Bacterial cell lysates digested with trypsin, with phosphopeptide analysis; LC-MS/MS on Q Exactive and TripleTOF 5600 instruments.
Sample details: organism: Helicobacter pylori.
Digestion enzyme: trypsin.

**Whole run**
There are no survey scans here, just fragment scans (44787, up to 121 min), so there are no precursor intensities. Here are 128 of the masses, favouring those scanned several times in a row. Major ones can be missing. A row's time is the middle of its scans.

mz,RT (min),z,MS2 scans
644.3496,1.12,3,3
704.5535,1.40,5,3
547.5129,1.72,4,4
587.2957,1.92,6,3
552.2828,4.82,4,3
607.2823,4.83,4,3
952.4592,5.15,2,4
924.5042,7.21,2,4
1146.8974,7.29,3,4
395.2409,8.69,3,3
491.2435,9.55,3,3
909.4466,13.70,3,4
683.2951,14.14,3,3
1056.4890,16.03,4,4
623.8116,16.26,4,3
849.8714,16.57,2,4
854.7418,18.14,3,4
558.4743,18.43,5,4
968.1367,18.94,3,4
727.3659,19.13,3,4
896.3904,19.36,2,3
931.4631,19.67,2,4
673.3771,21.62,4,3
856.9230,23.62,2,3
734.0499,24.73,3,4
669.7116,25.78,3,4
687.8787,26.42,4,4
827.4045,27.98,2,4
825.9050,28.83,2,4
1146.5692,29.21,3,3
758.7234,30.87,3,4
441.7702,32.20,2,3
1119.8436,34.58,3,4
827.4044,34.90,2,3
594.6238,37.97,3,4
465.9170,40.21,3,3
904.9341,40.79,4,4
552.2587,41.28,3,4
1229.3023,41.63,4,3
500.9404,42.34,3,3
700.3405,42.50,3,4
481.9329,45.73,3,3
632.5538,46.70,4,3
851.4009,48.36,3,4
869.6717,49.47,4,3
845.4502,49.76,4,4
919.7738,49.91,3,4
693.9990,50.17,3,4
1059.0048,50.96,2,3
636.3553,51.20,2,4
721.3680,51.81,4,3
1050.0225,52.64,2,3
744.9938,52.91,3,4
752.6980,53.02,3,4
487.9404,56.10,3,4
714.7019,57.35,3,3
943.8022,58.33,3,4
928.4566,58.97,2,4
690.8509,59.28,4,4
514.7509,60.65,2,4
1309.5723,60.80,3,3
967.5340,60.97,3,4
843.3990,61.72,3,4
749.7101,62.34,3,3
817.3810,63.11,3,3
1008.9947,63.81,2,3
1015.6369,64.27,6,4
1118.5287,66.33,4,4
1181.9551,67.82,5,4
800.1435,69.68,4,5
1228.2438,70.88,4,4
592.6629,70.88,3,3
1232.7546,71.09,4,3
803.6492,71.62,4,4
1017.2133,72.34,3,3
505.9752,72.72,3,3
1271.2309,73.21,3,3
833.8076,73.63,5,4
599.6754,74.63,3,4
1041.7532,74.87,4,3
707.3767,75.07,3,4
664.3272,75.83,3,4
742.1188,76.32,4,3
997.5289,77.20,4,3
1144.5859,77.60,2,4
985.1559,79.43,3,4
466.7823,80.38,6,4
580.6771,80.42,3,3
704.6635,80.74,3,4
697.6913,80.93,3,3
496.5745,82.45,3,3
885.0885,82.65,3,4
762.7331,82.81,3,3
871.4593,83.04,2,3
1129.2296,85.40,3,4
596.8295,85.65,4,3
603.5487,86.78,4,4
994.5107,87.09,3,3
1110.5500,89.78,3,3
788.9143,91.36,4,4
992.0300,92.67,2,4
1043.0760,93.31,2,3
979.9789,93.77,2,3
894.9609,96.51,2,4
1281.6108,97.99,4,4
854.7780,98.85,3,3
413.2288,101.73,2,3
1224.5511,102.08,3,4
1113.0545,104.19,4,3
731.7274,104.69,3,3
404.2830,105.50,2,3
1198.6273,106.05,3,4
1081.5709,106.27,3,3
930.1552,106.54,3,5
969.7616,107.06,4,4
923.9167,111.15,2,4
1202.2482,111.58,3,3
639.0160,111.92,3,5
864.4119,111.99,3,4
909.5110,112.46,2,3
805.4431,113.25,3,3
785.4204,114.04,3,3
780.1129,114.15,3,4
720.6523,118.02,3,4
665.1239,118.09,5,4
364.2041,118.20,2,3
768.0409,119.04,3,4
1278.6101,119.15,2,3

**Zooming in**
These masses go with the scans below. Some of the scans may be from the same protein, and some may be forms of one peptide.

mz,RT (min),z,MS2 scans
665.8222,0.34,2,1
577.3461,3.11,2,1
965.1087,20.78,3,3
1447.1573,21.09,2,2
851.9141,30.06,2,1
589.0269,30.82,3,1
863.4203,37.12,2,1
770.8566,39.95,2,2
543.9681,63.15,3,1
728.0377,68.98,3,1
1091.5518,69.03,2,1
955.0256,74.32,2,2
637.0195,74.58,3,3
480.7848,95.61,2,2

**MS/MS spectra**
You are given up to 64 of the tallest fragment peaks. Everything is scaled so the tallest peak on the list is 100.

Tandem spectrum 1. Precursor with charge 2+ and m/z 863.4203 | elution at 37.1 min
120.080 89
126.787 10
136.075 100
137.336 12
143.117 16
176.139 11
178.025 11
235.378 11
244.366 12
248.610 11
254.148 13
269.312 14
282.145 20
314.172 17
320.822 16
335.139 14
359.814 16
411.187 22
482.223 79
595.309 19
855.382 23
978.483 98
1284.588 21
Rank 1: [Gln->pyro-Glu]-QGIEAIYLGSTYGQDK (90%)
From: UDP-N-acetylglucosamine--N-acetylmuramyl-(pentapeptide) pyrophosphoryl-undecaprenol N-acetylglucosamine transferase (murG, O25770)
Fragment annotation:
y8: 855.382
b3: 282.145
b4: 411.187
b5: 482.223
b6: 595.309
a3: 254.148
internal IEA: 314.172
Imm-Y: 136.075

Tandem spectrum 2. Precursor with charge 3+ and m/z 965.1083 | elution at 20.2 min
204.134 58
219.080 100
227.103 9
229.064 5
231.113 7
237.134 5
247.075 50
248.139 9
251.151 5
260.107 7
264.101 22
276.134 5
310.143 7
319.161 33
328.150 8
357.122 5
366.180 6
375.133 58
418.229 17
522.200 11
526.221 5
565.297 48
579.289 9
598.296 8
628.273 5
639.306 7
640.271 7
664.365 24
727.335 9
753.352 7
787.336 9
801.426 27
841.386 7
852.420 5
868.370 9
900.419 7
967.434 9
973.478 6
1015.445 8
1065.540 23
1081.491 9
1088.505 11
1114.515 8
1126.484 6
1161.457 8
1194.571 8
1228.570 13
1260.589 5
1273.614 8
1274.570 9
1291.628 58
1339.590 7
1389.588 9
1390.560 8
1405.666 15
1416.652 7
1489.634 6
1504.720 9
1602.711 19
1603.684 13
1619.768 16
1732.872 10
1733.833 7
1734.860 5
Rank 1: DMQFNDTTAHIDVNPETYHVFVDGK (75%); alternatively another sequence or form (25%)
Fragment annotation:
y2: 204.134
y3: 319.161
y4: 418.229
y5: 565.297
y6: 664.365
y7: 801.426
y9: 1065.540
y10: 1194.571
y11: 1291.628
y12: 1405.666
y14: 1619.768
y15: 1732.872
b2: 247.075
b3: 375.133
b4: 522.200
b10: 1161.457
b12: 1389.588
y11-H2O: 1273.614
b2-H2O: 229.064
b3-H2O: 357.122
a2: 219.080
internal PE: 227.103
internal HV: 237.134
internal QF-CO: 248.139
internal HI: 251.151
internal MQ: 260.107
internal QF: 276.134
internal PET: 328.150
internal HID: 366.180
internal PETYH: 628.273

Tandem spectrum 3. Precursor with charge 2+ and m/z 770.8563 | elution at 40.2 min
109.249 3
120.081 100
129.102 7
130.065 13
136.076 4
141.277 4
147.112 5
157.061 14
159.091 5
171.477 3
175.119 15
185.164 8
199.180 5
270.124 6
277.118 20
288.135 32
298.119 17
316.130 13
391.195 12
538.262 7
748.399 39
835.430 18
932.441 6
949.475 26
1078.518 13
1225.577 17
Rank 1: EWFENSPLFSER (99%)
From: UDP-N-acetylglucosamine--N-acetylmuramyl-(pentapeptide) pyrophosphoryl-undecaprenol N-acetylglucosamine transferase (murG, O25770)
Fragment annotation:
y1: 175.119
y3: 391.195
y4: 538.262
y6: 748.399
y7: 835.430
y8: 949.475
y9: 1078.518
y10: 1225.577
b2: 316.130
y8-NH3: 932.441
b2-H2O: 298.119
a2: 288.135
internal FE: 277.118
Imm-F: 120.081
Imm-W: 159.091

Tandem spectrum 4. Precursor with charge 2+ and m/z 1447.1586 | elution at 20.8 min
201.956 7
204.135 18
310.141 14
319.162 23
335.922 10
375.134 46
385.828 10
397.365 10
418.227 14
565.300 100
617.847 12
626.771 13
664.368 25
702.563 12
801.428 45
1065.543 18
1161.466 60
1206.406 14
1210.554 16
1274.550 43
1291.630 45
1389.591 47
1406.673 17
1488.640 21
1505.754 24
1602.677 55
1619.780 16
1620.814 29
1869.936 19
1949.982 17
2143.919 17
Rank 1: DMQFNDTTAHIDVNPETYHVFVDGK (75%); alternatively another sequence or form (25%)
Fragment annotation:
y2: 204.135
y3: 319.162
y4: 418.227
y5: 565.300
y6: 664.368
y7: 801.428
y9: 1065.543
y11: 1291.630
y14: 1619.780
y16: 1869.936
b3: 375.134
b10: 1161.466
b11: 1274.550
b12: 1389.591
b13: 1488.640
b14: 1602.677

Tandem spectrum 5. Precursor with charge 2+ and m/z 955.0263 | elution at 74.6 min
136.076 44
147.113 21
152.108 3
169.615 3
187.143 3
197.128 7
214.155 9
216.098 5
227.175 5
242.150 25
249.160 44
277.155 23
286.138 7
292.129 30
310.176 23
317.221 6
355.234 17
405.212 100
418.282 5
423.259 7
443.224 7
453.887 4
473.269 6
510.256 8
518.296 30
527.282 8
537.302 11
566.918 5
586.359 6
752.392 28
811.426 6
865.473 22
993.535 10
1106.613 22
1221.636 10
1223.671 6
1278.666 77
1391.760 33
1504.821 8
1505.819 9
Rank 1: LYQLLGDLQISQNLYK (99%)
From: Histidine--tRNA ligase (hisS, P56455)
Fragment annotation:
y1: 147.113
y2: 310.176
y3: 423.259
y4: 537.302
y6: 752.392
y7: 865.473
y8: 993.535
y9: 1106.613
y10: 1221.636
y11: 1278.666
y12: 1391.760
y13: 1504.821
b2: 277.155
b3: 405.212
b4: 518.296
a2: 249.160
internal QL-CO: 214.155
internal SQ: 216.098
internal LL: 227.175
internal QL: 242.150
internal LGD: 286.138
internal YQ: 292.129
internal QLL: 355.234
internal ISQN: 443.224
Imm-Y: 136.076
y13 iso1: 1505.819

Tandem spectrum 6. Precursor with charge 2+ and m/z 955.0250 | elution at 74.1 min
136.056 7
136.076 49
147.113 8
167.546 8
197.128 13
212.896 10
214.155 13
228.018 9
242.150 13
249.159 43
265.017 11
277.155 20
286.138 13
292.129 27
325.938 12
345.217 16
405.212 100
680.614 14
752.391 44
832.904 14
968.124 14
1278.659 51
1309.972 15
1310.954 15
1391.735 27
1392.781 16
Same precursor as scan 5. Recurring here: scan 5's b2, b3, y1, y6, y11 and y12.
Rank 1: LYQLLGDLQISQNLYK (90%)
From: Histidine--tRNA ligase (hisS, P56455)
Fragment annotation:
y1: 147.113
y6: 752.391
y11: 1278.659
y12: 1391.735
b2: 277.155
b3: 405.212
a2: 249.159
internal QL-CO: 214.155
internal QL: 242.150
internal LGD: 286.138
internal YQ: 292.129
Imm-Y: 136.076

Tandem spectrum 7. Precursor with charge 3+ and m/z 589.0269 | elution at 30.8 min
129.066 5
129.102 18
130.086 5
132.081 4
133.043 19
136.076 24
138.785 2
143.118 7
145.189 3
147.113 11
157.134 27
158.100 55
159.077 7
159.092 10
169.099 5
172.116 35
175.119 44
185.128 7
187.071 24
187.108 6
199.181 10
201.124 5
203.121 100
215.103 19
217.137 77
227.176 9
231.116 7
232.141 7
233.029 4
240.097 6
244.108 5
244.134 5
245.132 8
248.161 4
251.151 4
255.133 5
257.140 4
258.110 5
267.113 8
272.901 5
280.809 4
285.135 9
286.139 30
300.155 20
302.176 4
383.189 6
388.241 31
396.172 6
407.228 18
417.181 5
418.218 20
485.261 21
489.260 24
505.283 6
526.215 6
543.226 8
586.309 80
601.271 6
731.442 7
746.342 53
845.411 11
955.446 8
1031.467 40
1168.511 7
Rank 1: no confident match

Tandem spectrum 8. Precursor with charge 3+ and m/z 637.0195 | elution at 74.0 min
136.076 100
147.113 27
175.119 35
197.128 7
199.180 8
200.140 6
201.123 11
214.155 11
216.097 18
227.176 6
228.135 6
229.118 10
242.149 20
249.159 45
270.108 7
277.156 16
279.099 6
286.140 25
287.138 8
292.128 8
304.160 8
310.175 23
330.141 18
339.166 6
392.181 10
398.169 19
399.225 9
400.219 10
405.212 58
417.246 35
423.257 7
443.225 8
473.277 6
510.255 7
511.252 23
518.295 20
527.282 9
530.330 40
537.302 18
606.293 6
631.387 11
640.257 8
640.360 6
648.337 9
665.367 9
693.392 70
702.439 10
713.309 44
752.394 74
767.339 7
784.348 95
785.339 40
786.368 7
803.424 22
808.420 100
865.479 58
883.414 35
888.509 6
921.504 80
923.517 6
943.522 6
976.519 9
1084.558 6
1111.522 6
The same neutral mass as scan 6, in a different charge state and at about the same time. The peaks in common include that scan's b2, b3, y1 and y6.
Rank 1: LYQLLGDLQISQNLYK (99%)
From: Histidine--tRNA ligase (hisS, P56455)
Fragment annotation:
y1: 147.113
y2: 310.175
y3: 423.257
y4: 537.302
y5: 665.367
y6: 752.394
y7: 865.479
b2: 277.156
b3: 405.212
b4: 518.295
b5: 631.387
b7: 803.424
y5-NH3: 648.337
y8-NH3: 976.519
a2: 249.159
internal LGD: 286.140
internal SQN: 330.141
internal LLGD: 399.225
internal ISQN: 443.225
Imm-Y: 136.076

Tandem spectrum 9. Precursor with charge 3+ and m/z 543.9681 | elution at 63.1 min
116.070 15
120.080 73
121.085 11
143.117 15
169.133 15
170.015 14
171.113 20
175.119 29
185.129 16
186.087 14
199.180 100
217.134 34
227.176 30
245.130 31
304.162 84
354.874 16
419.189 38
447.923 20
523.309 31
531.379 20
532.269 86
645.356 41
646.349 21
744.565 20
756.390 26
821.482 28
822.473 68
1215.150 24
Rank 1: LIVALSEMQLLDER (90%)
From: Histidine--tRNA ligase (hisS, P56455)
Fragment annotation:
y1: 175.119
y2: 304.162
y3: 419.189
y4: 532.269
y5: 645.356
b2: 227.176
y6-NH3: 756.390
a2: 199.180
internal VA-CO: 143.117
internal VA: 171.113
internal AL: 185.129

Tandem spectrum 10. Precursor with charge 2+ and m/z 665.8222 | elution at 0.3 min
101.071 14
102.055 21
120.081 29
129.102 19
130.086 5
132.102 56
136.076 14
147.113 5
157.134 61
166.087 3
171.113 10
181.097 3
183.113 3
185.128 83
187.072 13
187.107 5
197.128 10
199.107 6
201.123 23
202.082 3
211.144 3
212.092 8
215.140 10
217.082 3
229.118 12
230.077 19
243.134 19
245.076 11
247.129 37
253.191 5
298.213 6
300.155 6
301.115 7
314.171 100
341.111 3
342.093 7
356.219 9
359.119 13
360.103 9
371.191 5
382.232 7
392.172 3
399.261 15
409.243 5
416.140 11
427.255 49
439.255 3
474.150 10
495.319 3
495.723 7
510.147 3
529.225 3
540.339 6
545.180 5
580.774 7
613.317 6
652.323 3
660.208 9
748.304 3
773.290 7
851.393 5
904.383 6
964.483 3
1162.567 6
Rank 1: ALEIIGENDEDL (99%)
From: Histidine--tRNA ligase (hisS, P56455)
Fragment annotation:
y1: 132.102
y2: 247.129
y8: 904.383
b2: 185.128
b3: 314.171
b4: 427.255
b5: 540.339
y2-H2O: 229.118
y7-H2O: 773.290
b4-H2O: 409.243
a2: 157.134
a4: 399.261
internal IG: 171.113
internal GE: 187.072
internal ND-CO: 202.082
internal LE-CO: 215.140
internal DE-CO: 217.082
internal ND: 230.077
internal LE: 243.134
internal DE: 245.076
internal IGE: 300.155
internal GEN: 301.115
internal END-H2O: 341.111
internal DED-H2O: 342.093
internal LEI: 356.219
internal END: 359.119
internal DED: 360.103
internal GEND: 416.140
internal NDED: 474.150
Imm-E: 102.055

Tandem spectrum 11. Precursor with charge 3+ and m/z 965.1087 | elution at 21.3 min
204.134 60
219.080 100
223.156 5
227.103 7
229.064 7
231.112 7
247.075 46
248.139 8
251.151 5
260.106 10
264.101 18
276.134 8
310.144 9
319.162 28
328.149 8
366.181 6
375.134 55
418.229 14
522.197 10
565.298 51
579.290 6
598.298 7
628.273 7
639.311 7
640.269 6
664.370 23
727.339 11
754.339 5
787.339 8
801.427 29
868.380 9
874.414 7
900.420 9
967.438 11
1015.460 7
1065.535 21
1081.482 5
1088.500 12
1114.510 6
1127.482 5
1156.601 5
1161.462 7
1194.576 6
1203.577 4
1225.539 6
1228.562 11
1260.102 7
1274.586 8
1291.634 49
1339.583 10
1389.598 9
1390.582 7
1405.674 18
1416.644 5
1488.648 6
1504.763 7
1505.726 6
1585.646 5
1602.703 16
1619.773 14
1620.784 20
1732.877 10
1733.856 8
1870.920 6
Rank 1: DMQFNDTTAHIDVNPETYHVFVDGK (75%); alternatively another sequence or form (25%)
Fragment annotation:
y2: 204.134
y3: 319.162
y4: 418.229
y5: 565.298
y6: 664.370
y7: 801.427
y9: 1065.535
y10: 1194.576
y11: 1291.634
y12: 1405.674
y13: 1504.763
y14: 1619.773
y15: 1732.877
y22(2+): 1260.102
b2: 247.075
b3: 375.134
b4: 522.197
b10: 1161.462
b13: 1488.648
b14: 1602.703
b2-H2O: 229.064
b14-NH3: 1585.646
a2: 219.080
internal HI-CO: 223.156
internal PE: 227.103
internal QF-CO: 248.139
internal HI: 251.151
internal MQ: 260.106
internal QF: 276.134
internal PET: 328.149
internal PETYH: 628.273
internal PETYHV: 727.339
y14 iso1: 1620.784

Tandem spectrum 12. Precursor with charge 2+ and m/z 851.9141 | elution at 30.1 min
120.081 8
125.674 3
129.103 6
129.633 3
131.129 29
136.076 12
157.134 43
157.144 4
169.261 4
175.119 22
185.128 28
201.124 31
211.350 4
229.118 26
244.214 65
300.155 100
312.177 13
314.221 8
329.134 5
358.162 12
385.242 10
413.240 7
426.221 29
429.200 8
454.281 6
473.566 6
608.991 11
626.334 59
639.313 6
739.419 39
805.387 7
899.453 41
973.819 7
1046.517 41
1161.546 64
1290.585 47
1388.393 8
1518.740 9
Rank 1: ALDLEDFC[Carbamidomethyl]ISINHR (99%)
From: a variant or close relative of Histidine--tRNA ligase (hisS, P56455)
Fragment annotation:
y1: 175.119
y2: 312.177
y3: 426.221
y5: 626.334
y6: 739.419
y7: 899.453
y8: 1046.517
y9: 1161.546
y10: 1290.585
b2: 185.128
b3: 300.155
b4: 413.240
a2: 157.134
a4: 385.242
internal IS: 201.124
internal LD: 229.118
internal DLE: 358.162
Imm-F: 120.081

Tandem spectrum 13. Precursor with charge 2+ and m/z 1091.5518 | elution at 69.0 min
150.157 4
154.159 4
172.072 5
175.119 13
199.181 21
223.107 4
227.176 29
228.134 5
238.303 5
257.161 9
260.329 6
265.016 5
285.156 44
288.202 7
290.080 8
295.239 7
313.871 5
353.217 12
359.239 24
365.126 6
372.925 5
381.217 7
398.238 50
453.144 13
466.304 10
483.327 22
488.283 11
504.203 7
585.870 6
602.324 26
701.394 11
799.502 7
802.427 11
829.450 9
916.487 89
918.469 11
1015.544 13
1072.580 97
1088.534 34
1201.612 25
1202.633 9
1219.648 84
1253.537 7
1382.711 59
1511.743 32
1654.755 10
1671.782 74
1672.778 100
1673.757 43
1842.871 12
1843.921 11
Rank 1: ILNGIC[Carbamidomethyl]EYFGVSQVNEALR (99%)
From: a variant or close relative of Histidine--tRNA ligase (hisS, P56455)
Fragment annotation:
y1: 175.119
y2: 288.202
y3: 359.239
y4: 488.283
y5: 602.324
y6: 701.394
y7: 829.450
y8: 916.487
y9: 1015.544
y10: 1072.580
y11: 1219.648
y12: 1382.711
y13: 1511.743
y14: 1671.782
b2: 227.176
b4: 398.238
y11-H2O: 1201.612
y11-NH3: 1202.633
y14-NH3: 1654.755
b4-NH3: 381.217
a2: 199.181
internal NG: 172.072
internal LN: 228.134
internal LNG: 285.156
internal C[Carbamidomethyl]E: 290.080
internal C[Carbamidomethyl]EY: 453.144
y14 iso1: 1672.778

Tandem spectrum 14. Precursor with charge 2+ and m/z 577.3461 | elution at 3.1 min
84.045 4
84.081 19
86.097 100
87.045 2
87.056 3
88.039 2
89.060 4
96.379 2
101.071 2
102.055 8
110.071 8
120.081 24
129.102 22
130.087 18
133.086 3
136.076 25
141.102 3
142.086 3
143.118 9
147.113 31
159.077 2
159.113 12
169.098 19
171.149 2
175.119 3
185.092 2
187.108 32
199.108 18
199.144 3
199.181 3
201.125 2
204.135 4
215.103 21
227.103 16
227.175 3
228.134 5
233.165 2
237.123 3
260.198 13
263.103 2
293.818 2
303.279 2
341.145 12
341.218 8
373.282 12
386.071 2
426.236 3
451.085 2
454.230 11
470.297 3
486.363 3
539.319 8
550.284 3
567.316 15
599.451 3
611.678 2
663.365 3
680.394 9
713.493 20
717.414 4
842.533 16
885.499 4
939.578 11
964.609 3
Rank 1: VDPENLLILK (99%)
From: Siderophore-mediated iron transporter (F7218_05815, A0A0L0PXH2)
Fragment annotation:
y1: 147.113
y2: 260.198
y3: 373.282
y4: 486.363
y5: 599.451
y6: 713.493
y7: 842.533
y8: 939.578
y8(2+): 470.297
b2: 215.103
y1-H2O: 129.102
y1-NH3: 130.087
a2: 187.108
internal PE-CO: 199.108
internal LL-CO: 199.181
internal PE: 227.103
internal LL: 227.175
internal NL: 228.134
internal PEN: 341.145
internal NLL: 341.218
internal PENL: 454.230
internal PENLL: 567.316
internal PENLLI: 680.394
Imm-E-H2O: 84.045
Imm-K-NH3: 84.081
Imm-L/I: 86.097
Imm-N: 87.056
Imm-D: 88.039
Imm-E: 102.055

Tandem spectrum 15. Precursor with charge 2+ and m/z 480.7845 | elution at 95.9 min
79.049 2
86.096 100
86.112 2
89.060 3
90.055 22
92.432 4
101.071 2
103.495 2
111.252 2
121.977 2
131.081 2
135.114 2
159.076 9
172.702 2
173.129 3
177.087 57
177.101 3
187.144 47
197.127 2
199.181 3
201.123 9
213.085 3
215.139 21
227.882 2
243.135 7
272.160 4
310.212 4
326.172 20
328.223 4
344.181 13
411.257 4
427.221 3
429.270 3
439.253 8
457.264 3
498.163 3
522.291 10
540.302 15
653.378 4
Rank 1: TIIETILSA (99%)
From: UDP-N-acetylglucosamine--N-acetylmuramyl-(pentapeptide) pyrophosphoryl-undecaprenol N-acetylglucosamine transferase (murG, O25770)
Fragment annotation:
y1: 90.055
y2: 177.087
b2: 215.139
b3: 328.223
b4: 457.264
y2-H2O: 159.076
y3-H2O: 272.160
b2-H2O: 197.127
b3-H2O: 310.212
b4-H2O: 439.253
b5-H2O: 540.302
a2: 187.144
a4: 429.270
internal LS-CO: 173.129
internal LS: 201.123
internal IE: 243.135
internal IET-H2O: 326.172
internal IET: 344.181
Imm-L/I: 86.096

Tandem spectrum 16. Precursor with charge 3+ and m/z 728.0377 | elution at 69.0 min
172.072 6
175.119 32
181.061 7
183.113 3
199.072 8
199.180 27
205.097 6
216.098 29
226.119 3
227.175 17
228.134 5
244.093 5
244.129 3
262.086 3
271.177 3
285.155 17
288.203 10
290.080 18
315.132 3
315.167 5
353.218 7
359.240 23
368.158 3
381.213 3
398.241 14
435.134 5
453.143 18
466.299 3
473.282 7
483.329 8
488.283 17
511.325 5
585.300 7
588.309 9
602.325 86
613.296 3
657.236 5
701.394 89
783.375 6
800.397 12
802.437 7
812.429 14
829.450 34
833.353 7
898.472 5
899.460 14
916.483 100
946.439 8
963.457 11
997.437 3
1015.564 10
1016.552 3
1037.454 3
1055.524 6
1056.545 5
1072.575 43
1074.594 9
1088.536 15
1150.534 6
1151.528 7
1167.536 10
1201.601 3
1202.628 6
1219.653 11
The same neutral mass as scan 13, in a different charge state and at about the same time. Shared peaks include scan 13's y3, y4, y5, y6, y7, y8, y10 and y11.
Rank 1: ILNGIC[Carbamidomethyl]EYFGVSQVNEALR (99%)
From: a variant or close relative of Histidine--tRNA ligase (hisS, P56455)
Fragment annotation:
y1: 175.119
y2: 288.203
y3: 359.240
y4: 488.283
y5: 602.325
y6: 701.394
y7: 829.450
y8: 916.483
y10: 1072.575
y11: 1219.653
b2: 227.175
b4: 398.241
b5: 511.325
b7: 800.397
b8: 963.457
y2-NH3: 271.177
y5-NH3: 585.300
y7-NH3: 812.429
y8-H2O: 898.472
y8-NH3: 899.460
b4-NH3: 381.213
b7-NH3: 783.375
b8-NH3: 946.439
b10-NH3: 1150.534
a2: 199.180
a5: 483.329
internal NG: 172.072
internal FG: 205.097
internal SQ: 216.098
internal GVS-H2O: 226.119
internal LN: 228.134
internal NE: 244.093
internal GVS: 244.129
internal C[Carbamidomethyl]E-CO: 262.086
internal LNG: 285.155
internal C[Carbamidomethyl]E: 290.080
internal NEA: 315.132
internal VSQ: 315.167
internal YFG: 368.158
internal C[Carbamidomethyl]EY-H2O: 435.134
internal C[Carbamidomethyl]EY: 453.143
b10-NH3 iso1: 1151.528

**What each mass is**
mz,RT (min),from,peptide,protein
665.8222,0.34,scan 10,ALEIIGENDEDL,hisS
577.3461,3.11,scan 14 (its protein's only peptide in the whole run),VDPENLLILK,Siderophore-mediated iron transporter (A0A0L0PXH2) (rests on one peptide)
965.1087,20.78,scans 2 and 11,DMQFNDTTAHIDVNPETYHVFVDGK (uncertain),-
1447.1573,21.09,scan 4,DMQFNDTTAHIDVNPETYHVFVDGK (uncertain),-
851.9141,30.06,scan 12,ALDLEDFC[Carbamidomethyl]ISINHR,a variant or close relative of hisS
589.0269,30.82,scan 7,unknown,-
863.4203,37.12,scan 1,[Gln->pyro-Glu]-QGIEAIYLGSTYGQDK,murG
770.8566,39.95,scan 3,EWFENSPLFSER,murG
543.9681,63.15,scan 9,LIVALSEMQLLDER,hisS
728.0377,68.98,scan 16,ILNGIC[Carbamidomethyl]EYFGVSQVNEALR,a variant or close relative of hisS
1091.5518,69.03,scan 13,ILNGIC[Carbamidomethyl]EYFGVSQVNEALR,a variant or close relative of hisS
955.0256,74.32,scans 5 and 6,LYQLLGDLQISQNLYK,hisS
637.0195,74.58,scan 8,LYQLLGDLQISQNLYK,hisS
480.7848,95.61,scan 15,TIIETILSA,murG

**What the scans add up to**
- Scans 1, 3 and 15: 3 peptides of UDP-N-acetylglucosamine--N-acetylmuramyl-(pentapeptide) pyrophosphoryl-undecaprenol N-acetylglucosamine transferase (murG, O25770). These scans cover residues 27-54 and 345-353 of its 353 residues.
- Scans 5, 6, 8, 9, 10, 12, 13 and 16: 5 peptides of Histidine--tRNA ligase (hisS, P56455) or of its close relatives.